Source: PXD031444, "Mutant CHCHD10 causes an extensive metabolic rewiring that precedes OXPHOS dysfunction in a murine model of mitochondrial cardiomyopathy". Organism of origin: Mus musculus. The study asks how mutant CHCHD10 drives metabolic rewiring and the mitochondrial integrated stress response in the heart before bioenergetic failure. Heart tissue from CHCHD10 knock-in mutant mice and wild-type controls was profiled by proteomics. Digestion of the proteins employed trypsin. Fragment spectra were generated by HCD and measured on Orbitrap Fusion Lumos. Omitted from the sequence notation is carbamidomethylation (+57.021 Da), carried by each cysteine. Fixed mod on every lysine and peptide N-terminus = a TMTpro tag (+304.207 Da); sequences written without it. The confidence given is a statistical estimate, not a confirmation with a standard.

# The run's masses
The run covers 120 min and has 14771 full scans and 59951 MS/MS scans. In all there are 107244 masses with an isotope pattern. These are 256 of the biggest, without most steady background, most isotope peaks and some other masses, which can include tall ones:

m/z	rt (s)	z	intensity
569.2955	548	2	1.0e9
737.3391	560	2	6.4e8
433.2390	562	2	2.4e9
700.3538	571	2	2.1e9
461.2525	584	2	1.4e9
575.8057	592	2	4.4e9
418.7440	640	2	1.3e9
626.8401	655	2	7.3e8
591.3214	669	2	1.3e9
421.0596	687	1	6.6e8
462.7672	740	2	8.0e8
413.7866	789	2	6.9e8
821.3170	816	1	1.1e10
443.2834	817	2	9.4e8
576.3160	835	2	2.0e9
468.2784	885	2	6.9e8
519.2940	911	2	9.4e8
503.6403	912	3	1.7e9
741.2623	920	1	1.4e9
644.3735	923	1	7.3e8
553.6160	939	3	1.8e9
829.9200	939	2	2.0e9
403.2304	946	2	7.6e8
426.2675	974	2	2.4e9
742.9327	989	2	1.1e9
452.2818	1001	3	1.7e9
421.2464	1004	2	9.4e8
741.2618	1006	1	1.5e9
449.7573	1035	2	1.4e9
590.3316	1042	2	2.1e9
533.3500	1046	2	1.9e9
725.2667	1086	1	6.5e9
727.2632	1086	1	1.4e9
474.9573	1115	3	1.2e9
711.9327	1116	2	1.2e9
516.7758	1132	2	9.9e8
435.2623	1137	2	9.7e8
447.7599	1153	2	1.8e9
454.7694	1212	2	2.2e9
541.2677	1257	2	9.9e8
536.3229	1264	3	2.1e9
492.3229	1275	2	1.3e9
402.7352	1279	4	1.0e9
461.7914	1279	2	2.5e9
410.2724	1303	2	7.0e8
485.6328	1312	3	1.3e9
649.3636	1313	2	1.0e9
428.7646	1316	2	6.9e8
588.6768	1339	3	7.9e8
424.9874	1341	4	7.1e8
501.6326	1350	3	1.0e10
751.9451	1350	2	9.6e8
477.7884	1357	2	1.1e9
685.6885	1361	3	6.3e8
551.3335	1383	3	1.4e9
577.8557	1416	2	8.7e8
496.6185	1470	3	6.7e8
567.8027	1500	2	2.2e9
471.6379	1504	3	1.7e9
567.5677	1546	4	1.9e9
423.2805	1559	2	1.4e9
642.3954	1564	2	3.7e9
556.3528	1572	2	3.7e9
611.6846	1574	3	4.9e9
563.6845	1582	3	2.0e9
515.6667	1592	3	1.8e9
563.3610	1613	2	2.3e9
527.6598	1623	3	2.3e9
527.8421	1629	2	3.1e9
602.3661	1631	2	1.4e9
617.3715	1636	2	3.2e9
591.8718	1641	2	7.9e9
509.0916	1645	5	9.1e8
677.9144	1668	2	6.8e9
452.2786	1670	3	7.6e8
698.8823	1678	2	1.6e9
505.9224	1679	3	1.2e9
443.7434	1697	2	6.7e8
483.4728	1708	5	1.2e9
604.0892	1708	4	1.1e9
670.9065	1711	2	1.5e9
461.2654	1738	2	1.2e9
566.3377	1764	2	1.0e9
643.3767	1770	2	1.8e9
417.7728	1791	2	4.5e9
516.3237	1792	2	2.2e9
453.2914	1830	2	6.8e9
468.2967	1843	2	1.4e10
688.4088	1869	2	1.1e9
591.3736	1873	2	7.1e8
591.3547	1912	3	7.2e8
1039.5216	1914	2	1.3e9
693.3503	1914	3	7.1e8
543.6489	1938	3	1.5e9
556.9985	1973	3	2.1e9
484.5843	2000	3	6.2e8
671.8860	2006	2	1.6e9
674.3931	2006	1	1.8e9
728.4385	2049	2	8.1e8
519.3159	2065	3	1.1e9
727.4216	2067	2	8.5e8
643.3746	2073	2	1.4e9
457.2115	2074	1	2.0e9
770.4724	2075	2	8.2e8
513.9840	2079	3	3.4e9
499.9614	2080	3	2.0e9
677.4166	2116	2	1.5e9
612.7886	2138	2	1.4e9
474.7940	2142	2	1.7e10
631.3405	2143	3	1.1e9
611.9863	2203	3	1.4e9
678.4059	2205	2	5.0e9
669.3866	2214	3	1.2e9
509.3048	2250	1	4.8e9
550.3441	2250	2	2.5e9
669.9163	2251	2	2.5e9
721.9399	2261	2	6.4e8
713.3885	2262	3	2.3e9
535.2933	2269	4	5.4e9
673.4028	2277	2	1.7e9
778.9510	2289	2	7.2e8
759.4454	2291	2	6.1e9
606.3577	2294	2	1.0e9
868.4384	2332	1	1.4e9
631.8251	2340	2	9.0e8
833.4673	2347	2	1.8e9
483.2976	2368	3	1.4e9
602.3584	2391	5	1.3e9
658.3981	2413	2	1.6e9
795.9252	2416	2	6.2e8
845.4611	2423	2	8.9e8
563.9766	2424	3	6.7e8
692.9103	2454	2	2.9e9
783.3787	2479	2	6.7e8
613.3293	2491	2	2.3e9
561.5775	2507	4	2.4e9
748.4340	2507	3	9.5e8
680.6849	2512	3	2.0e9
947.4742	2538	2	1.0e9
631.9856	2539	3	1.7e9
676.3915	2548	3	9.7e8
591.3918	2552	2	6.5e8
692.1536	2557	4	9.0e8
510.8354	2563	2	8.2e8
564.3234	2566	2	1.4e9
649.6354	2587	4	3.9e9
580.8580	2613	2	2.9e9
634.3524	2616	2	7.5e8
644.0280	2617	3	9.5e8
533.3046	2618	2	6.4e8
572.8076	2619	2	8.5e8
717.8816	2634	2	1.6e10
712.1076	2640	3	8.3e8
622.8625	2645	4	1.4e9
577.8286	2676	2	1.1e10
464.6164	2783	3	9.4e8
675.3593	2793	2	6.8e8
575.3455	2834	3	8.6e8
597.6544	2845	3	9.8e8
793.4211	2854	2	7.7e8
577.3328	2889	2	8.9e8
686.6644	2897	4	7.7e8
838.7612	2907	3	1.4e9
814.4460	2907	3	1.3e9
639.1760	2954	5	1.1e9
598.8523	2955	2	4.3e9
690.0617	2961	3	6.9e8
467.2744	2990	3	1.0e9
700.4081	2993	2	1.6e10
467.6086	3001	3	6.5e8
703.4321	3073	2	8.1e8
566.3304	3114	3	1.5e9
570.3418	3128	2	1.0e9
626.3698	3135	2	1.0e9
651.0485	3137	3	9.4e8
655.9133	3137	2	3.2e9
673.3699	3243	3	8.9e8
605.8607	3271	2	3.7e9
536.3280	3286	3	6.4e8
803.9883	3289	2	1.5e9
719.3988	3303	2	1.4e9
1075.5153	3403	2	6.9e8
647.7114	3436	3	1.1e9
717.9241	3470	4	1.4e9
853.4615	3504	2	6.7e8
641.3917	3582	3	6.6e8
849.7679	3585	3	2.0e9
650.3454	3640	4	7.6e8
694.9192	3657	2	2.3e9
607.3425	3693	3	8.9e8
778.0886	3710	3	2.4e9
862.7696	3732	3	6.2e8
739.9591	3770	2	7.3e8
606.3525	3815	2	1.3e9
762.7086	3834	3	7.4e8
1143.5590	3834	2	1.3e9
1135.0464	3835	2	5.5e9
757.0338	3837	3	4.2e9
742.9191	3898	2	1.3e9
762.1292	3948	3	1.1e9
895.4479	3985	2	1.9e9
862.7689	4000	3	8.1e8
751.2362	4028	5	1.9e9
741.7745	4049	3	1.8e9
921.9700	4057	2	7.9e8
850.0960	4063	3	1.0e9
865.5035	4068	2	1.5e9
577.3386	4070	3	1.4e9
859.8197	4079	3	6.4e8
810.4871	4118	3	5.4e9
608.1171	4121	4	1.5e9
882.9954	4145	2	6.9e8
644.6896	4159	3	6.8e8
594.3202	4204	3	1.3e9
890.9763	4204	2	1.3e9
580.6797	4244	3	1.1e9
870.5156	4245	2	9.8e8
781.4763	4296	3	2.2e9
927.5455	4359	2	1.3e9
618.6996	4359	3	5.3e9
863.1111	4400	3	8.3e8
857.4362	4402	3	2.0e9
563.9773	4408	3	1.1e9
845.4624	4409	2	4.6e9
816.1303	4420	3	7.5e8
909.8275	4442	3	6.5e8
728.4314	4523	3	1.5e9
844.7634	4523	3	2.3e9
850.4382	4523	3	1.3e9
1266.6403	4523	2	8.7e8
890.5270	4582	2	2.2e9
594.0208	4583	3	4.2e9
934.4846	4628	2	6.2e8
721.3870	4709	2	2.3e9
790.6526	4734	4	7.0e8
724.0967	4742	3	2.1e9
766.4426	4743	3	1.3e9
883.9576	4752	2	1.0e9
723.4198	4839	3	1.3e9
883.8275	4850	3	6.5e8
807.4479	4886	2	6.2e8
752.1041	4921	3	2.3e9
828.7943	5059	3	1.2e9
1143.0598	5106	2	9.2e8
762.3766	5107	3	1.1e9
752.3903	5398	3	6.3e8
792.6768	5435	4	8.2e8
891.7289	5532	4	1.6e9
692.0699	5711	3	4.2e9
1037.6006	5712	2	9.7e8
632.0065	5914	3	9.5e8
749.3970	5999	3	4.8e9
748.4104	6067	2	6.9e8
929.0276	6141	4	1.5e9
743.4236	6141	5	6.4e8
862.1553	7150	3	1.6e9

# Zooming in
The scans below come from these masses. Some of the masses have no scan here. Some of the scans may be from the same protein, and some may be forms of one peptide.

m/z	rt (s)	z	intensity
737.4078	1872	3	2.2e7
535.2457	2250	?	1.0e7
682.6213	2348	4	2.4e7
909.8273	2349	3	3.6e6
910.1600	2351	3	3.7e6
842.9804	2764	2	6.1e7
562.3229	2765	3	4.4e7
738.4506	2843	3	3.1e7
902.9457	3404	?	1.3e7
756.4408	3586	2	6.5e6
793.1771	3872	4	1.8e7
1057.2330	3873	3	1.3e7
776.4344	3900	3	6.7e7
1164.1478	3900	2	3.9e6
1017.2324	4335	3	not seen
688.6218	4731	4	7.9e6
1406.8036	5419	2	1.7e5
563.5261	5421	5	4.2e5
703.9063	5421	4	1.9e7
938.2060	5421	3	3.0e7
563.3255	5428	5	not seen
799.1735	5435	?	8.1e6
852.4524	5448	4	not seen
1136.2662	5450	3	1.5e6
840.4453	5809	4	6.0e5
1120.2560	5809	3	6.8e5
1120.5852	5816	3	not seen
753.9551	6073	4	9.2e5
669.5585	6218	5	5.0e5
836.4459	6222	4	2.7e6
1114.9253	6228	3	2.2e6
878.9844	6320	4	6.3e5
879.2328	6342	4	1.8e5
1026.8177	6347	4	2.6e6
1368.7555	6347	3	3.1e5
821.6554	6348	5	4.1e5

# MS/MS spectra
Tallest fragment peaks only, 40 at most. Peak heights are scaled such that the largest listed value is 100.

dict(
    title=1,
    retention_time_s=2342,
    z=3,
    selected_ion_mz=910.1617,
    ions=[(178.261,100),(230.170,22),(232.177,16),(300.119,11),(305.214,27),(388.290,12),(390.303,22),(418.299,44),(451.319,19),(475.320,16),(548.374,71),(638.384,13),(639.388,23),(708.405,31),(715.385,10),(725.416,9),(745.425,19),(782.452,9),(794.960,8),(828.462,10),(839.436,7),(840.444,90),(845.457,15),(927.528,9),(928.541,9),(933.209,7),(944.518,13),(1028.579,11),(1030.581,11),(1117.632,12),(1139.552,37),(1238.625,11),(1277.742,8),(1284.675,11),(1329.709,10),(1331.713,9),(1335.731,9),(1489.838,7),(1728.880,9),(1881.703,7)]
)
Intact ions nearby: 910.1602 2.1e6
Labelled peaks: 451.319 y1, 548.374 y2, 708.405 y3, 845.457 y4, 639.388 y5²⁺, 1489.838 y7, 745.425 y7²⁺, 794.960 y8²⁺, 944.518 y11²⁺, 418.299 b1, 475.320 b2, 638.384 b3, 725.416 b4, 840.444 b5, 1139.552 b8, 1238.625 b9, 390.303 a1, 300.119 internal-SDP, 782.452 internal-PDKH, 305.214 intact tag
Suggested sequence: IGYSDPSDVPDKHCPK via the M+1 peak, probability 99%

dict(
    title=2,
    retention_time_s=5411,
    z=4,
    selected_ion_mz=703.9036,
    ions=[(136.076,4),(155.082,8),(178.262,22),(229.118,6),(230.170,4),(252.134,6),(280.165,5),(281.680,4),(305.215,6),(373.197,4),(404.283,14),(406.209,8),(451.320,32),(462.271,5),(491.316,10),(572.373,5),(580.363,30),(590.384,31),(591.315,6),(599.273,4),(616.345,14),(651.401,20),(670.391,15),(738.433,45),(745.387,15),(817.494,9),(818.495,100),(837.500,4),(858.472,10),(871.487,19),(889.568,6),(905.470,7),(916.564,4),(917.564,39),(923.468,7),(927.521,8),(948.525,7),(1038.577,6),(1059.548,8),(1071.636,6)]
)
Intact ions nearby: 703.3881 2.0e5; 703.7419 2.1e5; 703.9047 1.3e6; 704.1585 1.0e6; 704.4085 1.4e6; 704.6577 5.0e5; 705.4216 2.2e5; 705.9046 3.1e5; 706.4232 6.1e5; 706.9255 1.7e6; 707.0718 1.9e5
Labelled peaks: 451.320 y1, 580.363 y2, 651.401 y3, 738.433 y4, 837.500 y5, 1038.577 y7, 871.487 y14²⁺, 948.525 y16²⁺, 404.283 b1, 491.316 b2, 590.384 b3, 818.495 b5, 917.564 b6, 1071.636 b8, 281.680 y2-H2O²⁺, 572.373 b3-H2O, 889.568 a6, 155.082 internal-PG, 229.118 internal-LD, 252.134 internal-PGP, 406.209 internal-PGPPG, 462.271 internal-PPGPI, 591.315 internal-PPGPIE, 305.215 intact tag
Suggested sequence: VSVLDVPGPPGPIEISNVSAEK, probability 99%

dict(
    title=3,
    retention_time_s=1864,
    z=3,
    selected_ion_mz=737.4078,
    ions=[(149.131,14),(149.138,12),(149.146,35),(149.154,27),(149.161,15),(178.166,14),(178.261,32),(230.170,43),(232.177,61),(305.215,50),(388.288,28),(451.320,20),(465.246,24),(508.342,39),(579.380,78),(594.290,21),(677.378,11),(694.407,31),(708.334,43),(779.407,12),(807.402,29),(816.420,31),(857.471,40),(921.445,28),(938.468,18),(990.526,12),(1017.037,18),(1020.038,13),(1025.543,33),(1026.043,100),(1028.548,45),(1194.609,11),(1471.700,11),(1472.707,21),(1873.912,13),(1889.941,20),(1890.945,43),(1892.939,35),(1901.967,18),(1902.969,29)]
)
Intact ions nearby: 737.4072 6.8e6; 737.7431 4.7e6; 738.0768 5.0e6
Labelled peaks: 451.320 y1, 508.342 y2, 579.380 y3, 694.407 y4, 857.471 y5, 465.246 b1, 594.290 b2, 708.334 b3, 807.402 b4, 921.445 b5, 677.378 b6²⁺, 816.420 b8²⁺, 779.407 a4, 305.215 intact tag
Suggested sequence: CENVNKYDAGK, probability 99%

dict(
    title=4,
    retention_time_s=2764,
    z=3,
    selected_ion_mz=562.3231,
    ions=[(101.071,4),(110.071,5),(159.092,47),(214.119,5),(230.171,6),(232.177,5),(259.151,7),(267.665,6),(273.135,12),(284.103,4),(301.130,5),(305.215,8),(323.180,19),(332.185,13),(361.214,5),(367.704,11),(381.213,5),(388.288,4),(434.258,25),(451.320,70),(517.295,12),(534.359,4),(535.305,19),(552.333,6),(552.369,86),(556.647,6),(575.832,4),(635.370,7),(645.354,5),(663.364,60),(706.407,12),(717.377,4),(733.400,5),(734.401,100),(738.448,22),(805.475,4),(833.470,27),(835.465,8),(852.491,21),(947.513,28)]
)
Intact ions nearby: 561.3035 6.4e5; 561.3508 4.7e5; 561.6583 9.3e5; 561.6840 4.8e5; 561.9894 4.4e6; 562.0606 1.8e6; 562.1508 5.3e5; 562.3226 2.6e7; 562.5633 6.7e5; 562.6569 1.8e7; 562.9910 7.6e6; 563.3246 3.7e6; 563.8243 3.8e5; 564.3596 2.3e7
Labelled peaks: 451.320 y1, 552.369 y2, 738.448 y3, 852.491 y4, 575.832 y7²⁺, 434.258 b1, 535.305 b2, 663.364 b3, 734.401 b4, 833.470 b5, 947.513 b6, 534.359 y2-H2O, 361.214 y3-NH3²⁺, 835.465 y4-NH3, 517.295 b2-H2O, 645.354 b3-H2O, 717.377 b4-NH3, 635.370 a3, 706.407 a4, 805.475 a5, 556.647 parent-NH3³⁺, 214.119 internal-VN, 273.135 internal-NW-CO, 301.130 internal-NW, 101.071 immonium Q, 159.092 immonium W, 305.215 intact tag
Suggested sequence: ETQAVNWTK, probability 99%

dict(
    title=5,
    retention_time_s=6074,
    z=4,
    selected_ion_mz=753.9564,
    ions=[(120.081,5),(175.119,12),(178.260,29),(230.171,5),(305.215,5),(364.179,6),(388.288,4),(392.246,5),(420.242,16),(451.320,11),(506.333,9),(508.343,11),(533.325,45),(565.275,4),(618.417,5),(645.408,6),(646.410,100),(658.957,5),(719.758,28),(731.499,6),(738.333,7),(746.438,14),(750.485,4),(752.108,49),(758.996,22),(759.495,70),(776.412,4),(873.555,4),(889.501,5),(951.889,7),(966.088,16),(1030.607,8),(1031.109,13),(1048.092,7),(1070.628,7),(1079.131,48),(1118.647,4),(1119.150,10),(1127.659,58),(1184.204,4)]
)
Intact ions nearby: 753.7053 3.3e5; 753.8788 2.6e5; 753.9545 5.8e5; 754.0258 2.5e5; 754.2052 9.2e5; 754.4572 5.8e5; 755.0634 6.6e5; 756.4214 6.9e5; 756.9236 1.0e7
Labelled peaks: 175.119 y1, 658.957 y8²⁺, 758.996 y10²⁺, 506.333 y10³⁺, 966.088 y14²⁺, 1030.607 y15²⁺, 1079.131 y16²⁺, 719.758 y16³⁺, 1127.659 y17²⁺, 752.108 y17³⁺, 1184.204 y18²⁺, 420.242 b1, 533.325 b2, 646.410 b3, 759.495 b4, 750.485 y10-NH3²⁺, 1070.628 y16-NH3²⁺, 1118.647 y17-H2O²⁺, 1119.150 y17-NH3²⁺, 392.246 a1, 618.417 a3, 731.499 a4, 305.215 intact tag, 1031.109 y15²⁺ 13C
Suggested sequence: DILIPPEGELDAELRKTLILR, probability 99%

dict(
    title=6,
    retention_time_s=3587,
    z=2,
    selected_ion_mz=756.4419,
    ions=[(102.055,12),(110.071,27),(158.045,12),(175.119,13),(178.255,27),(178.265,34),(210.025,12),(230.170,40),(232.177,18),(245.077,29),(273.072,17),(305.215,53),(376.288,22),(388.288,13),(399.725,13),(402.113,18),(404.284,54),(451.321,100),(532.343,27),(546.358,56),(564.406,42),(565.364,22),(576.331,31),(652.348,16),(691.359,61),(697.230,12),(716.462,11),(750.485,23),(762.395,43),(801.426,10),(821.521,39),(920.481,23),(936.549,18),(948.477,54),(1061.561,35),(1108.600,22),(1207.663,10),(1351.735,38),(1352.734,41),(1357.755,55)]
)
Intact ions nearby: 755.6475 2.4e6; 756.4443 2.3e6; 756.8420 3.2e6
Labelled peaks: 451.321 y1, 564.406 y2, 750.485 y3, 821.521 y4, 936.549 y5, 1108.600 y7, 404.284 b1, 576.331 b3, 691.359 b4, 762.395 b5, 948.477 b6, 1061.561 b7, 376.288 a1, 920.481 a6, 305.215 intact tag
Suggested sequence: VGDDAWIK, probability 99%

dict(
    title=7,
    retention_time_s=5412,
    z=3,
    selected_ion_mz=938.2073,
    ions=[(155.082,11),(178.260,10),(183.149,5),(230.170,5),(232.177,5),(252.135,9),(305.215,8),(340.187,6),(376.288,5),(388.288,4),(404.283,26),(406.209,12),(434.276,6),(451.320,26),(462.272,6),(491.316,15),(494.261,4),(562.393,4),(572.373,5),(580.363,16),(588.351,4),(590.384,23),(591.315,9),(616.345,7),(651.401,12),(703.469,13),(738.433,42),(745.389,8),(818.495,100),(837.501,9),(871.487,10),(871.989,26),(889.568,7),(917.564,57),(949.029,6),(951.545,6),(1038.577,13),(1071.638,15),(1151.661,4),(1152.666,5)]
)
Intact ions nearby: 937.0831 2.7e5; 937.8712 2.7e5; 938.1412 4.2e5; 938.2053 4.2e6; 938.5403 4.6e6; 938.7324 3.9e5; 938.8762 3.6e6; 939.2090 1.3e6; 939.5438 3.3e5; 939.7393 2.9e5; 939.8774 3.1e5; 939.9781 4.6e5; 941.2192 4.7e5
Same neutral mass as scan 2, at another charge and at about the same time. Recurring here: that scan's b8, y1, y2, y3, y4, y5, y7 and y14²⁺.
Labelled peaks: 451.320 y1, 580.363 y2, 651.401 y3, 738.433 y4, 837.501 y5, 951.545 y6, 1038.577 y7, 1151.661 y8, 871.487 y14²⁺, 404.283 b1, 491.316 b2, 590.384 b3, 703.469 b4, 818.495 b5, 917.564 b6, 1071.638 b8, 572.373 b3-H2O, 376.288 a1, 562.393 a3, 889.568 a6, 155.082 internal-PG, 252.135 internal-PGP, 340.187 internal-PIE, 406.209 internal-PGPPG, 462.272 internal-PPGPI, 494.261 internal-PGPIE, 591.315 internal-PPGPIE, 305.215 intact tag, 1152.666 y8 13C
Suggested sequence: VSVLDVPGPPGPIEISNVSAEK, probability 99%

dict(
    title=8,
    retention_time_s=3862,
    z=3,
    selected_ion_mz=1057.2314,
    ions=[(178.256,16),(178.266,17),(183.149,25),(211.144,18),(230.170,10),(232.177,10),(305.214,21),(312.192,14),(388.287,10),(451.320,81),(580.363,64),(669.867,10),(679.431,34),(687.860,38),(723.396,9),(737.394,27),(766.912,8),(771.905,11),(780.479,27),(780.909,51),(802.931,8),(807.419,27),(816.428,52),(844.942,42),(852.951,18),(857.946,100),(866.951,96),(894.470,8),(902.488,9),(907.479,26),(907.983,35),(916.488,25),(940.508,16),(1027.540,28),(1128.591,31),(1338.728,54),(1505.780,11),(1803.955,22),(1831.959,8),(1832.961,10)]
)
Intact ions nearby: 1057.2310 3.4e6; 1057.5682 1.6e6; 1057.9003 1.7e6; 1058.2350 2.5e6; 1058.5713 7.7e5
Labelled peaks: 451.320 y1, 580.363 y2, 679.431 y3, 780.479 y4, 940.508 y5, 1027.540 y6, 1128.591 y7, 1338.728 y9, 669.867 y9²⁺, 687.860 b9²⁺, 737.394 b10²⁺, 780.909 b11²⁺, 816.428 b12²⁺, 866.951 b13²⁺, 1831.959 b14, 916.488 b14²⁺, 771.905 b11-H2O²⁺, 807.419 b12-H2O²⁺, 857.946 b13-H2O²⁺, 907.479 b14-H2O²⁺, 183.149 internal-PI-CO, 211.144 internal-PI, 312.192 internal-PIT, 305.214 intact tag, 907.983 b14-H2O²⁺ 13C, 1832.961 b14 13C
Suggested sequence: ETSRPNWAQVSATVPITSCTVEK, probability 99%

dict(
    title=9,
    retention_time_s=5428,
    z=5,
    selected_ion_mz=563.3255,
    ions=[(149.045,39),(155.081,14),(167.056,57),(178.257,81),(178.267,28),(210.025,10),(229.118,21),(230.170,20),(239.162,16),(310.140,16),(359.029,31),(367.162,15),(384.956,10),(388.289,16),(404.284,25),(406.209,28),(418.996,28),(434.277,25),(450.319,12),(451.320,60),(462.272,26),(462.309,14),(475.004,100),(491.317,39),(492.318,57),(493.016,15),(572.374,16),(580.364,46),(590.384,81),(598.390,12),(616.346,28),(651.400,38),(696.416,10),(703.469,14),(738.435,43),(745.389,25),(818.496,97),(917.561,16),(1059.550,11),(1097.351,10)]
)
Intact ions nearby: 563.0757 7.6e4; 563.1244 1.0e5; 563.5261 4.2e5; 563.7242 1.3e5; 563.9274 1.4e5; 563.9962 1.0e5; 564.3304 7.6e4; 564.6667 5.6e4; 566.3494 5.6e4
Same neutral mass as scan 2, in a different charge state and at about the same time. Recurring here: scan 2's b2, b3, b5, b6, y1, y2, y3 and y4.
Labelled peaks: 451.320 y1, 580.364 y2, 651.400 y3, 738.435 y4, 404.284 b1, 491.317 b2, 590.384 b3, 703.469 b4, 818.496 b5, 917.561 b6, 572.374 b3-H2O, 406.209 internal-PGPPG, 462.272 internal-PPGPI
Suggested sequence: VSVLDVPGPPGPIEISNVSAEK, probability 90%

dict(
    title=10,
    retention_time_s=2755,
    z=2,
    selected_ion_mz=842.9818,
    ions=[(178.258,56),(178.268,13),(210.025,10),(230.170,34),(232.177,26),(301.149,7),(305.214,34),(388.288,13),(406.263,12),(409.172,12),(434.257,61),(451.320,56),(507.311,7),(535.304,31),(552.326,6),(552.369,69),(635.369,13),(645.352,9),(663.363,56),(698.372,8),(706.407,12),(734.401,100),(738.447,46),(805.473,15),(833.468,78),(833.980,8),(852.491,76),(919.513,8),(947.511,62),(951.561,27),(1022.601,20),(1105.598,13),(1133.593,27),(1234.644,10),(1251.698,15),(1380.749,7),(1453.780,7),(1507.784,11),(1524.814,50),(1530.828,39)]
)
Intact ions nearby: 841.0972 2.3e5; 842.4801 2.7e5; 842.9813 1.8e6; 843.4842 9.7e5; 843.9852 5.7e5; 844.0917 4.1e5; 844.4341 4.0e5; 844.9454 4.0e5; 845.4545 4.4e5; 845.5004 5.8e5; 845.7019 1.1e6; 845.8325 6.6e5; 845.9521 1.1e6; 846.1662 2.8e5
Same neutral mass as scan 4, at another charge and at about the same time. Shared peaks include that scan's b3, b4, b5, b6, y1, y2, y3 and y4.
Labelled peaks: 451.320 y1, 552.369 y2, 738.447 y3, 852.491 y4, 951.561 y5, 1022.601 y6, 1251.698 y8, 434.257 b1, 535.304 b2, 663.363 b3, 734.401 b4, 833.468 b5, 947.511 b6, 1133.593 b7, 1234.644 b8, 645.352 b3-H2O, 406.263 a1, 507.311 a2, 635.369 a3, 706.407 a4, 805.473 a5, 919.513 a6, 1105.598 a7, 833.980 parent-H2O²⁺, 301.149 internal-TQA, 305.214 intact tag
Suggested sequence: ETQAVNWTK, probability 99%

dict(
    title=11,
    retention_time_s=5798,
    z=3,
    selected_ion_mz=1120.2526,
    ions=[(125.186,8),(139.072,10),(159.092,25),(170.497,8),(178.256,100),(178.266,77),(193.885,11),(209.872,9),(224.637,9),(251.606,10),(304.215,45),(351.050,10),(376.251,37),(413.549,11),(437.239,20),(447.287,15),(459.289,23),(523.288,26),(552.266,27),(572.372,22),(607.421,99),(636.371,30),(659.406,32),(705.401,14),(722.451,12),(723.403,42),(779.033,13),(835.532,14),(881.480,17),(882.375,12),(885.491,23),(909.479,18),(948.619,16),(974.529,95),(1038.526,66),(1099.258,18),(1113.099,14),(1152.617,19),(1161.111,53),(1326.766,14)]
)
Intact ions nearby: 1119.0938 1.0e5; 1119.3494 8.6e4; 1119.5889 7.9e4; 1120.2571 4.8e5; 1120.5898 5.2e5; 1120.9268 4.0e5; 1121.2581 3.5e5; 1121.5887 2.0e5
Labelled peaks: 607.421 y2, 304.215 y2²⁺, 722.451 y3, 835.532 y4, 948.619 y5, 1326.766 y8, 885.491 y13²⁺, 1161.111 y18²⁺, 376.251 b1, 523.288 b2, 636.371 b3, 723.403 b4, 909.479 b5, 1038.526 b6, 1152.617 y18-NH3²⁺, 459.289 b2-CH4SO, 572.372 b3-CH4SO, 659.406 b4-CH4SO, 705.401 b4-H2O, 974.529 b6-CH4SO, 437.239 internal-EPPL, 552.266 internal-PPLED, 159.092 immonium W
Suggested sequence: AM(+15.99)LSWEPPLEDGGSEITNYIIDKR, probability 99%

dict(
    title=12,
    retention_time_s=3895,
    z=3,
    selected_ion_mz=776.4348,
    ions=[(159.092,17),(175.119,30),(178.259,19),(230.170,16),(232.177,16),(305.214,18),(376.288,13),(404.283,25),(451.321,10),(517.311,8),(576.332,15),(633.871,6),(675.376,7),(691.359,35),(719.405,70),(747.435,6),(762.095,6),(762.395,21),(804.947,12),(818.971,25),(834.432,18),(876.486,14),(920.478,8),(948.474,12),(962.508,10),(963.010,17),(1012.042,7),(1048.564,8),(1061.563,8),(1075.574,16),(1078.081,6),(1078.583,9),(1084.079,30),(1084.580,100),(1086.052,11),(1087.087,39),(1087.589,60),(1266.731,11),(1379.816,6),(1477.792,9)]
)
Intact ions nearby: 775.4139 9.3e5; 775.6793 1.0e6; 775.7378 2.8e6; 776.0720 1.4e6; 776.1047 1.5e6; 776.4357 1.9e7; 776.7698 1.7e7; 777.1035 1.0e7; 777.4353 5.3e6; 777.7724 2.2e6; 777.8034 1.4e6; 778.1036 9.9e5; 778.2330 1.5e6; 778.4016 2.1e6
Compared with scan 6, the neutral mass is about 815.41 Da heavier. Shared peaks include that scan's b1, b3, b4, b5, b6 and b7. Moved by the same mass: that scan's y1 to 1266.731 (y9 here), y2 to 1379.816 (y10 here).
Labelled peaks: 175.119 y1, 517.311 y5, 719.405 y7, 834.432 y8, 1266.731 y9, 633.871 y9²⁺, 1379.816 y10, 818.971 y12²⁺, 876.486 y13²⁺, 962.508 y15²⁺, 404.283 b1, 576.332 b3, 691.359 b4, 762.395 b5, 948.474 b6, 1061.563 b7, 747.435 b8²⁺, 804.947 b9²⁺, 1012.042 b14-NH3²⁺, 376.288 a1, 920.478 a6, 159.092 immonium W, 305.214 intact tag, 963.010 y15²⁺ 13C
Suggested sequence: VGDDAWIKDTTGTALR, probability 99%

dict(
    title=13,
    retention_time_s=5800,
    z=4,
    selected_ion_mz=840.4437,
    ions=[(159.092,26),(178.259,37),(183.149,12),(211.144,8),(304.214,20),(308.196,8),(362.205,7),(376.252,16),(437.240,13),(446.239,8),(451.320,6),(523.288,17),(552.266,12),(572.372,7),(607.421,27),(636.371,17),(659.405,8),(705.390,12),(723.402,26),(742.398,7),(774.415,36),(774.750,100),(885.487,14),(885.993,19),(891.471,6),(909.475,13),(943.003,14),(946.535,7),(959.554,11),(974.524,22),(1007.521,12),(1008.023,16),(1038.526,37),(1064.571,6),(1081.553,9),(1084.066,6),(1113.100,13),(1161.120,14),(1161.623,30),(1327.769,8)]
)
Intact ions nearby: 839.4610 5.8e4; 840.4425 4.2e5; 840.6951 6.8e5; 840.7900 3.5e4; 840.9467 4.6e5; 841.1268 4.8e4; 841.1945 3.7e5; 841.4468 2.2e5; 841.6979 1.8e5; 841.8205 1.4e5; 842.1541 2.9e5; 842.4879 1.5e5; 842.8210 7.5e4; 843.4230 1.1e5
Same neutral mass as scan 11, in a different charge state and at about the same time. The peaks in common include scan 11's b3, b4, b5, b6, y2, y2²⁺, y13²⁺ and y18²⁺.
Labelled peaks: 607.421 y2, 304.214 y2²⁺, 885.487 y13²⁺, 943.003 y14²⁺, 1007.521 y15²⁺, 1161.120 y18²⁺, 774.415 y18³⁺, 376.252 b1, 523.288 b2, 636.371 b3, 723.402 b4, 909.475 b5, 1038.526 b6, 572.372 b3-CH4SO, 659.405 b4-CH4SO, 705.390 b4-H2O, 891.471 b5-H2O, 974.524 b6-CH4SO, 183.149 internal-PL-CO, 211.144 internal-PL, 308.196 internal-PPL, 437.240 internal-EPPL, 552.266 internal-PPLED, 159.092 immonium W, 885.993 y13²⁺ 13C, 1008.023 y15²⁺ 13C, 1161.623 y18²⁺ 13C
Suggested sequence: AM(+15.99)LSWEPPLEDGGSEITNYIIDKR, probability 90%

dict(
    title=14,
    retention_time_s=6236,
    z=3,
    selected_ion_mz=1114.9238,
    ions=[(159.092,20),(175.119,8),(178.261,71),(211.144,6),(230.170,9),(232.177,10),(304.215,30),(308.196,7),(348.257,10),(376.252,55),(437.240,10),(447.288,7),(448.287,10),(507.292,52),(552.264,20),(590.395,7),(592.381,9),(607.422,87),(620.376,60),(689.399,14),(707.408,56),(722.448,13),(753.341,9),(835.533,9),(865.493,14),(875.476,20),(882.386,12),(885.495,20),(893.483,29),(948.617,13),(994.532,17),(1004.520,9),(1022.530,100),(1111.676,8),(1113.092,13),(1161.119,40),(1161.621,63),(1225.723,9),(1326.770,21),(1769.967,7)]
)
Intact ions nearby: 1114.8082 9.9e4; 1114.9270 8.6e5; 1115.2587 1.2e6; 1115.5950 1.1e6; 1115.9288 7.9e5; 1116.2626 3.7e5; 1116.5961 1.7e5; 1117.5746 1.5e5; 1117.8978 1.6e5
Against scan 11, this peptide measures about 15.99 Da lighter. Recurring here: scan 11's y2, y2²⁺, y3, y4, y5, y8, y13²⁺ and y18²⁺. Moved by the same mass: that scan's b2 to 507.292, b3 to 620.376, b4 to 707.408, b5 to 893.483, b6 to 1022.530.
Labelled peaks: 175.119 y1, 607.422 y2, 304.215 y2²⁺, 722.448 y3, 835.533 y4, 948.617 y5, 1111.676 y6, 1225.723 y7, 1326.770 y8, 1769.967 y13, 885.495 y13²⁺, 1161.119 y18²⁺, 376.252 b1, 507.292 b2, 620.376 b3, 707.408 b4, 893.483 b5, 1022.530 b6, 590.395 y2-NH3, 689.399 b4-H2O, 875.476 b5-H2O, 1004.520 b6-H2O, 348.257 a1, 592.381 a3, 865.493 a5, 994.532 a6, 211.144 internal-PL, 308.196 internal-PPL, 437.240 internal-EPPL, 552.264 internal-PPLED, 159.092 immonium W, 1161.621 y18²⁺ 13C
Suggested sequence: AMLSWEPPLEDGGSEITNYIIDKR, probability 99%

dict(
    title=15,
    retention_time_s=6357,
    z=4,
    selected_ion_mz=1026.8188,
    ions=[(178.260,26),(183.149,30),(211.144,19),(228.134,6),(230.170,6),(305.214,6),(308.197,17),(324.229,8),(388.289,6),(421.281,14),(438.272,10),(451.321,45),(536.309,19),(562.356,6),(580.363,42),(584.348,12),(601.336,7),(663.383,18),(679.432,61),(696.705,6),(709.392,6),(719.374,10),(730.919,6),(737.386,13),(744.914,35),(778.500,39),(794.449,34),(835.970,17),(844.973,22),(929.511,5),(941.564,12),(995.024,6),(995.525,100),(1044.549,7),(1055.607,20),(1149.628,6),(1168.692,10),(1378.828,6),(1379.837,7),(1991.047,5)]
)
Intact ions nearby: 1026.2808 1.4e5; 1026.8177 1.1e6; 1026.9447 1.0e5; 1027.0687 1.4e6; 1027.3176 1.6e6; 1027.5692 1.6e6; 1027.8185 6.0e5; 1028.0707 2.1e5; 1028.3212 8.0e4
Labelled peaks: 451.321 y1, 580.363 y2, 679.432 y3, 778.500 y4, 941.564 y5, 1055.607 y6, 1168.692 y7, 1378.828 y9, 584.348 b5²⁺, 663.383 b7²⁺, 744.914 b8²⁺, 794.449 b9²⁺, 844.973 b10²⁺, 995.525 b12²⁺, 562.356 y2-H2O, 835.970 b10-H2O²⁺, 183.149 internal-PI-CO, 211.144 internal-PI, 228.134 internal-IN, 308.197 internal-PPI, 324.229 internal-PII, 421.281 internal-PPII, 438.272 internal-PIIN, 536.309 internal-PPIID, 601.336 internal-PIINY, 305.214 intact tag, 1379.837 y9 13C
Suggested sequence: EVSKDSAYVTWDPPIIDGGSPIINYVVEK, probability 99%

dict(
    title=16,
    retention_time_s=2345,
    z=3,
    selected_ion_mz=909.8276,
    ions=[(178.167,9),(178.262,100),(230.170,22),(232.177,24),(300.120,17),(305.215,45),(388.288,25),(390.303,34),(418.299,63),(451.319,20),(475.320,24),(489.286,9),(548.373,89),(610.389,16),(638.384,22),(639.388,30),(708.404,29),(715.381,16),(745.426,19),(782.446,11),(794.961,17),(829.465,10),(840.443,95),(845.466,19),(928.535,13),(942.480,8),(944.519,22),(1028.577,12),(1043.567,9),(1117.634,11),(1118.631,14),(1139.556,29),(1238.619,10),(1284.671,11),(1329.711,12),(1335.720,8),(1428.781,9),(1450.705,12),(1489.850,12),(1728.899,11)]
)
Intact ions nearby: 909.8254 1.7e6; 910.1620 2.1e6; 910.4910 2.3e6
Labelled peaks: 451.319 y1, 548.373 y2, 708.404 y3, 845.466 y4, 639.388 y5²⁺, 1489.850 y7, 745.426 y7²⁺, 794.961 y8²⁺, 944.519 y11²⁺, 418.299 b1, 475.320 b2, 638.384 b3, 840.443 b5, 1139.556 b8, 1238.619 b9, 1450.705 b11, 390.303 a1, 610.389 a3, 300.120 internal-SDP, 782.446 internal-PDKH, 942.480 internal-PDKHC, 305.215 intact tag
Suggested sequence: IGYSDPSDVPDKHCPK, probability 99%

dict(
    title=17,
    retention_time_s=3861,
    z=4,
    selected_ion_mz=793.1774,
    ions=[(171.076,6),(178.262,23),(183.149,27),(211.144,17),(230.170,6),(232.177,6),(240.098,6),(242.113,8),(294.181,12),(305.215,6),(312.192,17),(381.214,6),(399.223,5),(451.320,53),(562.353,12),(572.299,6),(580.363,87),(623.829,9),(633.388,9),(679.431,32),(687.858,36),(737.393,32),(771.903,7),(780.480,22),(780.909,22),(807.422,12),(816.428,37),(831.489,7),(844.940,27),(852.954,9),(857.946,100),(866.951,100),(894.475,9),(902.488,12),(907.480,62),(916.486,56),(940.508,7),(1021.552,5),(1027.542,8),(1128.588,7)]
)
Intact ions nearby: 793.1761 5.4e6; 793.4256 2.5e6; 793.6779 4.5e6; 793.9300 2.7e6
Same neutral mass as scan 8, at another charge and at about the same time. The peaks in common include scan 8's b14²⁺, y1, y2, y3, y4, y5, y6 and y7.
Labelled peaks: 451.320 y1, 580.363 y2, 679.431 y3, 780.480 y4, 940.508 y5, 1027.542 y6, 1128.588 y7, 623.829 b8²⁺, 687.858 b9²⁺, 737.393 b10²⁺, 780.909 b11²⁺, 816.428 b12²⁺, 866.951 b13²⁺, 916.486 b14²⁺, 1021.552 b16²⁺, 562.353 y2-H2O, 771.903 b11-H2O²⁺, 807.422 b12-H2O²⁺, 857.946 b13-H2O²⁺, 907.480 b14-H2O²⁺, 183.149 internal-PI-CO, 211.144 internal-PI, 294.181 internal-PIT-H2O, 312.192 internal-PIT, 399.223 internal-PITS, 305.215 intact tag
Suggested sequence: ETSRPNWAQVSATVPITSCTVEK, probability 99%

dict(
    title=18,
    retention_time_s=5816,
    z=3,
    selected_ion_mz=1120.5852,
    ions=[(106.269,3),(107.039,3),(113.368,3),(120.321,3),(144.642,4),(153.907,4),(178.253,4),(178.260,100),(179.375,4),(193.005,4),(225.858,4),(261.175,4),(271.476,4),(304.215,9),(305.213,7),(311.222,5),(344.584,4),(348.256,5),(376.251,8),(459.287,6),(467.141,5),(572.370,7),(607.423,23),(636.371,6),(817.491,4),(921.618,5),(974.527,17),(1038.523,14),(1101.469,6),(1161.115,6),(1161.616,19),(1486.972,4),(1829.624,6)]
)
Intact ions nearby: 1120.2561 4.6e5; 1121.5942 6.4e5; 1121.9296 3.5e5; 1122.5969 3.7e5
Labelled peaks: 607.423 y2, 304.215 y2²⁺, 1161.616 y18²⁺, 376.251 b1, 636.371 b3, 1038.523 b6, 459.287 b2-CH4SO, 572.370 b3-CH4SO, 974.527 b6-CH4SO, 348.256 a1, 305.213 intact tag
Suggested sequence: AM(+15.99)LSWEPPLEDGGSEITN(+0.98)YIIDKR, probability 45%; or AM(+15.99)LSWEPPLEDGGSEITNYIIDKR via the M+1 peak, probability 15%

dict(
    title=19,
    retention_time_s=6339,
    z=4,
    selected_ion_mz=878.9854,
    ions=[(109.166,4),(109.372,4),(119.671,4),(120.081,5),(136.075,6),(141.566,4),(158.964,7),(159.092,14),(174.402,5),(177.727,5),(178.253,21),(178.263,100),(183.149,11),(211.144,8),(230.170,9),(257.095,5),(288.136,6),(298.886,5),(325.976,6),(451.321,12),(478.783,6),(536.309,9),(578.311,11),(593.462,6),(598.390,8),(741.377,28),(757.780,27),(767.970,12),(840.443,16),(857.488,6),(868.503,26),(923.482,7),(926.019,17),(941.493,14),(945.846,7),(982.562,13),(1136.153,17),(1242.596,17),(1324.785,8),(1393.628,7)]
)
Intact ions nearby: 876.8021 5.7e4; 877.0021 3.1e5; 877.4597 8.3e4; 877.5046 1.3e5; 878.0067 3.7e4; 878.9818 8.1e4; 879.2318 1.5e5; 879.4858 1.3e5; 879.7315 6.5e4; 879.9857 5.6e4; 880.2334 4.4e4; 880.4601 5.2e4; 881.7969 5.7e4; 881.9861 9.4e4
Labelled peaks: 1324.785 y8, 767.970 y10²⁺, 868.503 y13²⁺, 926.019 y14²⁺, 982.562 y15²⁺, 1136.153 y18²⁺, 757.780 y18³⁺, 578.311 b3, 741.377 b4, 840.443 b5, 941.493 b6, 1242.596 b8, 923.482 b6-H2O, 183.149 internal-PI-CO, 211.144 internal-PI, 288.136 internal-TW, 536.309 internal-PPIID, 136.075 immonium Y, 159.092 immonium W
Suggested sequence: DSAYVTWDPPIIDGGSPIINYVVEKR, probability 90%

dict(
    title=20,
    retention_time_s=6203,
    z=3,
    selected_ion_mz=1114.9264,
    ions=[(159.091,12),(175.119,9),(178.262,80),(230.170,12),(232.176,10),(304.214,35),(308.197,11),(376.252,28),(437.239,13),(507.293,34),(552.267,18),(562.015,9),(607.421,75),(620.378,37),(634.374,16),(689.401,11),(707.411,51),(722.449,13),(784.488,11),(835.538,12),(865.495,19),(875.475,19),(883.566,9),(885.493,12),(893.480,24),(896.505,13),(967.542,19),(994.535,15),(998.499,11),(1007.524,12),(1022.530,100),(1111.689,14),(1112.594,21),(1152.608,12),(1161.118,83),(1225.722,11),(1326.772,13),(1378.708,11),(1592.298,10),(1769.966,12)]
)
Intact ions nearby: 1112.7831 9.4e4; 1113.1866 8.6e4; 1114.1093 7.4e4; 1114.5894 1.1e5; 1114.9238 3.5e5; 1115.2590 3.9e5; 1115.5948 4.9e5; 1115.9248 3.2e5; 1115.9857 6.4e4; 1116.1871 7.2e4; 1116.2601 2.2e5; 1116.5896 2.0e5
Same precursor as scan 14. The peaks in common include that scan's y3, y4, y6, y7, y8, y13, y13²⁺ and y18²⁺.
Labelled peaks: 175.119 y1, 607.421 y2, 304.214 y2²⁺, 722.449 y3, 835.538 y4, 1111.689 y6, 1225.722 y7, 1326.772 y8, 1769.966 y13, 885.493 y13²⁺, 1007.524 y15²⁺, 1112.594 y17²⁺, 1161.118 y18²⁺, 376.252 b1, 507.293 b2, 620.378 b3, 707.411 b4, 893.480 b5, 1022.530 b6, 1152.608 y18-NH3²⁺, 689.401 b4-H2O, 875.475 b5-H2O, 865.495 a5, 994.535 a6, 308.197 internal-PPL, 437.239 internal-EPPL, 552.267 internal-PPLED, 159.091 immonium W
Suggested sequence: AMLSWEPPLEDGGSEITNYIIDKR, probability 99%

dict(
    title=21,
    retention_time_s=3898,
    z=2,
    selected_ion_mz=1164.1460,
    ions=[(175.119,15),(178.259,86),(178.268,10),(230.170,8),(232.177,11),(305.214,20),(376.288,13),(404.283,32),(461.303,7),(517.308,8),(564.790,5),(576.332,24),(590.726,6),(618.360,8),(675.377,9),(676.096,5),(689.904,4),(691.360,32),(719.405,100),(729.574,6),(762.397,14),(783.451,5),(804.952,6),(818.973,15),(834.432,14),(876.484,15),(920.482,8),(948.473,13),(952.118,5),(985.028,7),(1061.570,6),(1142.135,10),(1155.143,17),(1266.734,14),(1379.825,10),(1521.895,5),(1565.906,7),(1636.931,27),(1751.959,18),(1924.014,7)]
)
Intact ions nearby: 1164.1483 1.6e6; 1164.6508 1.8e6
The same neutral mass as scan 12, in a different charge state and at about the same time. Shared peaks include that scan's y1, y5, y7, y8, y9, y10, y12²⁺ and y13²⁺.
Labelled peaks: 175.119 y1, 517.308 y5, 618.360 y6, 719.405 y7, 834.432 y8, 1266.734 y9, 1379.825 y10, 1565.906 y11, 783.451 y11²⁺, 1636.931 y12, 818.973 y12²⁺, 1751.959 y13, 876.484 y13²⁺, 1924.014 y15, 404.283 b1, 461.303 b2, 576.332 b3, 691.360 b4, 762.397 b5, 948.473 b6, 1061.570 b7, 804.952 b9²⁺, 985.028 b13²⁺, 376.288 a1, 920.482 a6, 1155.143 parent-H2O²⁺, 305.214 intact tag
Suggested sequence: VGDDAWIKDTTGTALR, probability 99%

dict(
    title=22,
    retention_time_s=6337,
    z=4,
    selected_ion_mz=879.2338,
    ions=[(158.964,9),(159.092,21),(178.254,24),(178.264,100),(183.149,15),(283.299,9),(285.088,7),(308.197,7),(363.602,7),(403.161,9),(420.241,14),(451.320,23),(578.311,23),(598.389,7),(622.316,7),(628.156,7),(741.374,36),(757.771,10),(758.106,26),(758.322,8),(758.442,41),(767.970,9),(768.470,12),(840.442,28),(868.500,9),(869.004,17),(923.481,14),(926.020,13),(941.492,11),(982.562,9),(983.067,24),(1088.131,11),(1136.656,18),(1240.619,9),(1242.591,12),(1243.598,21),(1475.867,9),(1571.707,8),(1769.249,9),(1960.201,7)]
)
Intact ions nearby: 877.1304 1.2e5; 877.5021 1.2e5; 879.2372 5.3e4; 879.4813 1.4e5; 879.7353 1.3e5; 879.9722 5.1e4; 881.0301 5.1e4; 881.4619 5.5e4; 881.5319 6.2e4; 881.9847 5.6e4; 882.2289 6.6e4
Labelled peaks: 767.970 y10²⁺, 868.500 y13²⁺, 926.020 y14²⁺, 982.562 y15²⁺, 757.771 y18³⁺, 420.241 b1, 578.311 b3, 741.374 b4, 840.442 b5, 941.492 b6, 1242.591 b8, 923.481 b6-H2O, 308.197 internal-PPI, 403.161 internal-TWD, 159.092 immonium W, 758.106 y18³⁺ 13C, 758.442 y18³⁺ 13C2, 768.470 y10²⁺ 13C, 869.004 y13²⁺ 13C, 983.067 y15²⁺ 13C, 1243.598 b8 13C
Suggested sequence: DSAYVTWDPPIIDGGSPIINYVVEKR via the M+1 peak, probability 90%

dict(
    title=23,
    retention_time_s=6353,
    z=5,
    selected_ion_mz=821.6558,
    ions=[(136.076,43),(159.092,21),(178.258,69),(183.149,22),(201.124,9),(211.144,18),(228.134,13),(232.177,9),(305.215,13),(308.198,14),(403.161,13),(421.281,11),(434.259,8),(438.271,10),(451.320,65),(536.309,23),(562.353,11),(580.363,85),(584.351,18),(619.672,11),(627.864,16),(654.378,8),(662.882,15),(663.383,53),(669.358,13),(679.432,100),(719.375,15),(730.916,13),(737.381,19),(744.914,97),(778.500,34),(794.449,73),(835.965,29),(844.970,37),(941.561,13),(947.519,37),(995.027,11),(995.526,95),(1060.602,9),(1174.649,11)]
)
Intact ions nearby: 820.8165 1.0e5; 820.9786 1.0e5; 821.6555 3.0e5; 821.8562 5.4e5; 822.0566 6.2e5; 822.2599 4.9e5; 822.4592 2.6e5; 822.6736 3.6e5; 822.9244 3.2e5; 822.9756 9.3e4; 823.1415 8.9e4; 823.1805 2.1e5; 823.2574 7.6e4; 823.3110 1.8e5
The same neutral mass as scan 15, at another charge and at about the same time. The peaks in common include that scan's b9²⁺, b10²⁺, b12²⁺, y1, y2, y3, y4 and y5.
Labelled peaks: 451.320 y1, 580.363 y2, 679.432 y3, 778.500 y4, 941.561 y5, 434.259 b1, 584.351 b5²⁺, 627.864 b6²⁺, 663.383 b7²⁺, 744.914 b8²⁺, 794.449 b9²⁺, 844.970 b10²⁺, 995.526 b12²⁺, 562.353 y2-H2O, 654.378 b7-H2O²⁺, 835.965 b10-H2O²⁺, 183.149 internal-PI-CO, 201.124 internal-VT, 211.144 internal-PI, 228.134 internal-IN, 308.198 internal-PPI, 403.161 internal-TWD, 421.281 internal-PPII, 438.271 internal-PIIN, 536.309 internal-PPIID, 136.076 immonium Y, 159.092 immonium W, 305.215 intact tag
Suggested sequence: EVSKDSAYVTWDPPIIDGGSPIINYVVEK, probability 90%

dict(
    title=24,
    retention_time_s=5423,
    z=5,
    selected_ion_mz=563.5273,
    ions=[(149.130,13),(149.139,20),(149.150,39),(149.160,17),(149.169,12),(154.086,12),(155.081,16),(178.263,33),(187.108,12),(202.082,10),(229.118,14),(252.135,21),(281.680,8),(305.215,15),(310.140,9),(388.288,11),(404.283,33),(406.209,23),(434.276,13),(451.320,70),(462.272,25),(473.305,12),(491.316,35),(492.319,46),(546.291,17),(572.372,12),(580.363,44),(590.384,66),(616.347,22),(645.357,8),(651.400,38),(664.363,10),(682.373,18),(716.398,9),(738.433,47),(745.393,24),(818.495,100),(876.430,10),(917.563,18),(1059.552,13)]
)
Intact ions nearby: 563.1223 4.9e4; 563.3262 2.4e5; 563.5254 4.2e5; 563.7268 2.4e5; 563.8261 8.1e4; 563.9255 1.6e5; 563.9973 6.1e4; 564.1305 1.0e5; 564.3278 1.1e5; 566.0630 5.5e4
Labelled peaks: 451.320 y1, 580.363 y2, 651.400 y3, 738.433 y4, 404.283 b1, 491.316 b2, 590.384 b3, 818.495 b5, 917.563 b6, 281.680 y2-H2O²⁺, 473.305 b2-H2O, 572.372 b3-H2O, 155.081 internal-PG, 187.108 internal-SV, 202.082 internal-SN, 229.118 internal-LD, 252.135 internal-PGP, 406.209 internal-PGPPG, 462.272 internal-PPGPI, 305.215 intact tag
Suggested sequence: VSVLDVPGPPGPIEISNVSAEK via the M+1 peak, probability 90%

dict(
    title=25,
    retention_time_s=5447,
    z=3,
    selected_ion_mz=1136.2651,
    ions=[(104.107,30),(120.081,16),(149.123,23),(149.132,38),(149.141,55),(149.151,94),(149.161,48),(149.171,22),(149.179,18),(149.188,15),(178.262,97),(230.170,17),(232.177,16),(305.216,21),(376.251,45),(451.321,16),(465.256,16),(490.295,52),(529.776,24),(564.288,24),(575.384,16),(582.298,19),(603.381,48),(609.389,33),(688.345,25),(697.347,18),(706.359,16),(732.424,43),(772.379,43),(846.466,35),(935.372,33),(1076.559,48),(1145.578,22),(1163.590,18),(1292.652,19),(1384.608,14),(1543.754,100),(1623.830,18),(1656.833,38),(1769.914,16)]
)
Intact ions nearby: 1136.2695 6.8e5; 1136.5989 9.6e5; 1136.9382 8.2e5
Labelled peaks: 451.321 y1, 609.389 y3, 1543.754 y10, 772.379 y10²⁺, 1656.833 y11, 1769.914 y12, 376.251 b1, 490.295 b2, 603.381 b3, 732.424 b4, 846.466 b5, 1076.559 b7, 1163.590 b8, 1145.578 b8-H2O, 1292.652 b9-H2O, 575.384 a3, 120.081 immonium F, 305.216 intact tag
Suggested sequence: ANIENTESFTLLIIPECNRYDTGK, probability 99%

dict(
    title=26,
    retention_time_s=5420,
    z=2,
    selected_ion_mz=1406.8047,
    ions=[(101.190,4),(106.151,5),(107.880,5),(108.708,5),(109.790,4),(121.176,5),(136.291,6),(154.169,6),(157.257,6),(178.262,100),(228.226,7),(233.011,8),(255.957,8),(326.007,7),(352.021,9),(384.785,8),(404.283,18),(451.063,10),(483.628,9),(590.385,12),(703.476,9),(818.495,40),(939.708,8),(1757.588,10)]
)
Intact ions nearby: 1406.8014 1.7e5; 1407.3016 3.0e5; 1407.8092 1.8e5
The same neutral mass as scan 9, in a different charge state and at about the same time. Recurring here: that scan's b1, b3, b4 and b5.
Labelled peaks: 404.283 b1, 590.385 b3, 703.476 b4, 818.495 b5
Suggested sequence: VSVLDVPGPPGPIEISNVSAEK, probability 60%

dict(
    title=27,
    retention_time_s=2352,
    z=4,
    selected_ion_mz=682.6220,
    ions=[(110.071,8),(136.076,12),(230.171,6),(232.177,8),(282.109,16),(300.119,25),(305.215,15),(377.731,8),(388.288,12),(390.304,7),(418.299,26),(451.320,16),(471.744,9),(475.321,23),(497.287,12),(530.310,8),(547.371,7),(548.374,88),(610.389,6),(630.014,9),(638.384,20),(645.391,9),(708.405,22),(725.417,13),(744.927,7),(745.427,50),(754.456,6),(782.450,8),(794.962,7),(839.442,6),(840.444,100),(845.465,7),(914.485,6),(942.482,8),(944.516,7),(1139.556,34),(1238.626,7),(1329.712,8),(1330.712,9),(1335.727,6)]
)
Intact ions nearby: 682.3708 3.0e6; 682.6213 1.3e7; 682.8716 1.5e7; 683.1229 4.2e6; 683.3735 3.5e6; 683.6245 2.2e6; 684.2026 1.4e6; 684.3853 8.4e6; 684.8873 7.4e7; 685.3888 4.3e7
Same neutral mass as scan 16, at another charge and at about the same time. Recurring here: scan 16's b9, y1, y2, y3, y4, y7²⁺, y8²⁺ and y11²⁺.
Labelled peaks: 451.320 y1, 548.374 y2, 708.405 y3, 845.465 y4, 745.427 y7²⁺, 497.287 y7³⁺, 794.962 y8²⁺, 530.310 y8³⁺, 944.516 y11²⁺, 630.014 y11³⁺, 418.299 b1, 475.321 b2, 638.384 b3, 725.417 b4, 840.444 b5, 1139.556 b8, 1238.626 b9, 390.304 a1, 610.389 a3, 282.109 internal-SDP-H2O, 300.119 internal-SDP, 645.391 internal-PDK, 782.450 internal-PDKH, 942.482 internal-PDKHC, 110.071 immonium H, 136.076 immonium Y, 305.215 intact tag
Suggested sequence: IGYSDPSDVPDKHCPK, probability 99%

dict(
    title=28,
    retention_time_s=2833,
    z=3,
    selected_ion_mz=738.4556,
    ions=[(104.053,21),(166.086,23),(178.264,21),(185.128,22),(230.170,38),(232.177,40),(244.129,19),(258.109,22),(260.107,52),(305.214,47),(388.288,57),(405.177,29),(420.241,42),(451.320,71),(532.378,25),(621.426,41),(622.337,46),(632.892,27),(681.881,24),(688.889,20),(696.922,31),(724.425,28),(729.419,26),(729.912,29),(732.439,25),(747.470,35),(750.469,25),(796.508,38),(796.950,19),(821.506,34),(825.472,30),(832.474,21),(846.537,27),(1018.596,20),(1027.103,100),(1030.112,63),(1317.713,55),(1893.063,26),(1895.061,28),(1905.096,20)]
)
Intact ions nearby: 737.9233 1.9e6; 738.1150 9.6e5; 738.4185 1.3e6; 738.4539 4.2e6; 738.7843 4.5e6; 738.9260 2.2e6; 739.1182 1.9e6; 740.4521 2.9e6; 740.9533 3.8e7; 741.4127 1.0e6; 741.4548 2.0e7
Labelled peaks: 451.320 y1, 621.426 y3, 750.469 y4, 821.506 y5, 796.508 y9²⁺, 420.241 b1, 622.337 b3, 832.474 b5, 632.892 b6²⁺, 696.922 b7²⁺, 732.439 b8²⁺, 825.472 b10²⁺, 258.109 internal-AEG, 305.214 intact tag
Suggested sequence: DTTPIKQAEGIK, probability 90%

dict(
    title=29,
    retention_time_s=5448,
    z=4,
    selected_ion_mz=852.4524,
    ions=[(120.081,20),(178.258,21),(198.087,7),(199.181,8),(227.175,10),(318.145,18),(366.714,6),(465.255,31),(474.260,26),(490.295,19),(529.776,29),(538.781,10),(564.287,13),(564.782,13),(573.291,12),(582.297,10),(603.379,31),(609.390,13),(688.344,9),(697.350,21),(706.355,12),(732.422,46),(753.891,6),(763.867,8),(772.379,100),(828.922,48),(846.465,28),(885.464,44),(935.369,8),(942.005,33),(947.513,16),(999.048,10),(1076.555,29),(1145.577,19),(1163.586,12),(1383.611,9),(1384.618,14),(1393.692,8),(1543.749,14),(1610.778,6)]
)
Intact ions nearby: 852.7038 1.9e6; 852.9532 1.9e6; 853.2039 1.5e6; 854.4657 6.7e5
The same neutral mass as scan 25, in a different charge state and at about the same time. Recurring here: that scan's b3, b4, b5, b7, b8, y3, y10 and y10²⁺.
Labelled peaks: 609.390 y3, 1543.749 y10, 772.379 y10²⁺, 828.922 y11²⁺, 885.464 y12²⁺, 942.005 y13²⁺, 490.295 b2, 603.379 b3, 732.422 b4, 846.465 b5, 947.513 b6, 1076.555 b7, 1163.586 b8, 763.867 y10-NH3²⁺, 1145.577 b8-H2O, 1393.692 b10-H2O, 199.181 internal-LL-CO, 227.175 internal-LL, 120.081 immonium F
Suggested sequence: ANIENTESFTLLIIPECNRYDTGK, probability 99%

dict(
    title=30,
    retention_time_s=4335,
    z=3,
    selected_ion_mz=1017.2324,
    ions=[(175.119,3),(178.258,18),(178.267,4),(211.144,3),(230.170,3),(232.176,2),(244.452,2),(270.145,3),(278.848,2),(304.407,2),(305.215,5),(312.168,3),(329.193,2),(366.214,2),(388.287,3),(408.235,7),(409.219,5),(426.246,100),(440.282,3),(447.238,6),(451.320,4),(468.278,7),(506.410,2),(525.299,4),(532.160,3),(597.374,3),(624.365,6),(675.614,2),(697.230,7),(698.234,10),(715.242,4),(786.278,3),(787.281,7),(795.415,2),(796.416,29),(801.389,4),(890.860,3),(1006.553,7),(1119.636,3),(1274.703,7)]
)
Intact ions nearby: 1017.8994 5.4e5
Labelled peaks: 175.119 y1, 329.193 y3, 426.246 y4, 801.389 y7, 468.278 b1, 525.299 b2, 624.365 b3, 796.416 b5, 1006.553 b7, 1119.636 b8, 312.168 y3-NH3, 408.235 y4-H2O, 409.219 y4-NH3, 440.282 a1, 211.144 internal-PI, 305.215 intact tag
Suggested sequence: YGVGDPILTEPAIAKNPYDPPGR via the M+1 peak, probability 90%

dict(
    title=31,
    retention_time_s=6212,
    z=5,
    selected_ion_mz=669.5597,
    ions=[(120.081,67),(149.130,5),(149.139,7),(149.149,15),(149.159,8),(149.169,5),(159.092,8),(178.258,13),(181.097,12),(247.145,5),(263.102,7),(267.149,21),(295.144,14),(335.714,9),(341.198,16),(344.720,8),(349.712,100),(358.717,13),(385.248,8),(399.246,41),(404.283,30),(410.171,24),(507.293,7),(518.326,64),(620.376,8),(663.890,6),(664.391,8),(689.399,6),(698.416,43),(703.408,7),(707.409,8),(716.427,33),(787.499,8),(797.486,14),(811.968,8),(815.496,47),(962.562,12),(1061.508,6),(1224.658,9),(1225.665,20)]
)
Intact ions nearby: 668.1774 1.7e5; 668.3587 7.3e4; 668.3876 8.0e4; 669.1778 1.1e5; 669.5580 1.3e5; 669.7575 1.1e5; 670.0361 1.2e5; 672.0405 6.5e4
Labelled peaks: 663.890 y8²⁺, 507.293 b2, 620.376 b3, 707.409 b4, 689.399 b4-H2O, 159.092 immonium W, 664.391 y8²⁺ 13C
Suggested sequence: AMLSWEPPLEDGGSEITNYIIDKR via the M+1 peak, probability 60%

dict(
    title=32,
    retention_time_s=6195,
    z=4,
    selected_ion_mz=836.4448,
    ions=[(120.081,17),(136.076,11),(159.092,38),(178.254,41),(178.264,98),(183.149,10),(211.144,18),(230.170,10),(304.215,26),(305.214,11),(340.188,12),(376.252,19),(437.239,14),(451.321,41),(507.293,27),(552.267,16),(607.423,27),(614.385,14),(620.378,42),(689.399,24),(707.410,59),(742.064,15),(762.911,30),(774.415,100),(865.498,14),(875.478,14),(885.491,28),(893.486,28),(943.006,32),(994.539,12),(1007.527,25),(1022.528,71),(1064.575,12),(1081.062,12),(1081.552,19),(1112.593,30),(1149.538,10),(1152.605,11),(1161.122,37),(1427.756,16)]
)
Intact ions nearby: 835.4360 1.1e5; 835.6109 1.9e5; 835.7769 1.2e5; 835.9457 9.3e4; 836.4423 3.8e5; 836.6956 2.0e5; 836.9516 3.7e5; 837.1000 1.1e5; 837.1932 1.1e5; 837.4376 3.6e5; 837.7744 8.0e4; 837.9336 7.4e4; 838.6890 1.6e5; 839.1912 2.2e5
Same neutral mass as scan 14, at another charge. The peaks in common include that scan's b3, b4, b5, b6, y2, y2²⁺, y13²⁺ and y18²⁺.
Labelled peaks: 607.423 y2, 304.215 y2²⁺, 885.491 y13²⁺, 943.006 y14²⁺, 1007.527 y15²⁺, 1112.593 y17²⁺, 742.064 y17³⁺, 1161.122 y18²⁺, 774.415 y18³⁺, 376.252 b1, 507.293 b2, 620.378 b3, 707.410 b4, 893.486 b5, 1022.528 b6, 1152.605 y18-NH3²⁺, 689.399 b4-H2O, 875.478 b5-H2O, 865.498 a5, 994.539 a6, 183.149 internal-PL-CO, 211.144 internal-PL, 340.188 internal-PLE, 437.239 internal-EPPL, 552.267 internal-PPLED, 136.076 immonium Y, 159.092 immonium W, 305.214 intact tag
Suggested sequence: AMLSWEPPLEDGGSEITNYIIDKR, probability 90%

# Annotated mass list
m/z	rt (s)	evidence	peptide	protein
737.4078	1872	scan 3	CENVNKYDAGK	Ttn
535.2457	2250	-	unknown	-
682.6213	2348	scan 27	IGYSDPSDVPDKHCPK	Ttn
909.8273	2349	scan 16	IGYSDPSDVPDKHCPK	Ttn
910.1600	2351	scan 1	IGYSDPSDVPDKHCPK via the M+1 peak	Ttn
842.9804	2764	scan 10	ETQAVNWTK	Ttn
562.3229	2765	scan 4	ETQAVNWTK	Ttn
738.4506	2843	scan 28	DTTPIKQAEGIK	Ttn
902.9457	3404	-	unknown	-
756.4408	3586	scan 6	VGDDAWIK	Ttn
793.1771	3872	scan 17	ETSRPNWAQVSATVPITSCTVEK	Ttn
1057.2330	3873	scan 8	ETSRPNWAQVSATVPITSCTVEK	Ttn
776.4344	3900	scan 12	VGDDAWIKDTTGTALR	Ttn
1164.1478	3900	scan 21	VGDDAWIKDTTGTALR	Ttn
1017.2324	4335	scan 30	YGVGDPILTEPAIAKNPYDPPGR via the M+1 peak	Ttn
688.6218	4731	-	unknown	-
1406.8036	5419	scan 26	VSVLDVPGPPGPIEISNVSAEK (uncertain)	Ttn, if the peptide is right
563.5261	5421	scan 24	VSVLDVPGPPGPIEISNVSAEK via the M+1 peak	Ttn
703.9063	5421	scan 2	VSVLDVPGPPGPIEISNVSAEK	Ttn
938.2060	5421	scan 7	VSVLDVPGPPGPIEISNVSAEK	Ttn
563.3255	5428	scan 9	VSVLDVPGPPGPIEISNVSAEK	Ttn
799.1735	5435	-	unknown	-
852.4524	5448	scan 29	ANIENTESFTLLIIPECNRYDTGK	Ttn
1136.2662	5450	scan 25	ANIENTESFTLLIIPECNRYDTGK	Ttn
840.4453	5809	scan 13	AM(+15.99)LSWEPPLEDGGSEITNYIIDKR	Ttn
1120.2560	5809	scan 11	AM(+15.99)LSWEPPLEDGGSEITNYIIDKR	Ttn
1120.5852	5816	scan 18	AM(+15.99)LSWEPPLEDGGSEITN(+0.98)YIIDKR (only a guess)	Ttn, if the peptide is right
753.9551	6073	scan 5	DILIPPEGELDAELRKTLILR	Ttn
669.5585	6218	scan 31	AMLSWEPPLEDGGSEITNYIIDKR via the M+1 peak (uncertain)	Ttn, if the peptide is right
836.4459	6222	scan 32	AMLSWEPPLEDGGSEITNYIIDKR	Ttn
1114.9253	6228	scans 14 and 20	AMLSWEPPLEDGGSEITNYIIDKR	Ttn
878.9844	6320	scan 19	DSAYVTWDPPIIDGGSPIINYVVEKR	Ttn
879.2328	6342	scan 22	DSAYVTWDPPIIDGGSPIINYVVEKR via the M+1 peak	Ttn
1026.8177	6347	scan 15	EVSKDSAYVTWDPPIIDGGSPIINYVVEK	Ttn
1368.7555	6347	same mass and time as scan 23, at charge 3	EVSKDSAYVTWDPPIIDGGSPIINYVVEK	Ttn
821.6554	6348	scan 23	EVSKDSAYVTWDPPIIDGGSPIINYVVEK	Ttn

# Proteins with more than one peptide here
- Scans 1, 2, 3, 4, 5, 6, 7, 8, 9, 10, 11, 12, 13, 14, 15, 16, 17, 19, 20, 21, 22, 23, 24, 25, 27, 28, 29, 30 and 32: 14 peptides of Titin (Ttn, A2ASS6). These scans cover residues 21121-21132, 21194-21240, 21257-21279, 21317-21325, 21459-21495, 21542-21552, 21586-21615, 22256-22277, 22503-22518 and 22610-22633 of its 35213 residues. Scans 18, 26 and 31 may belong here too.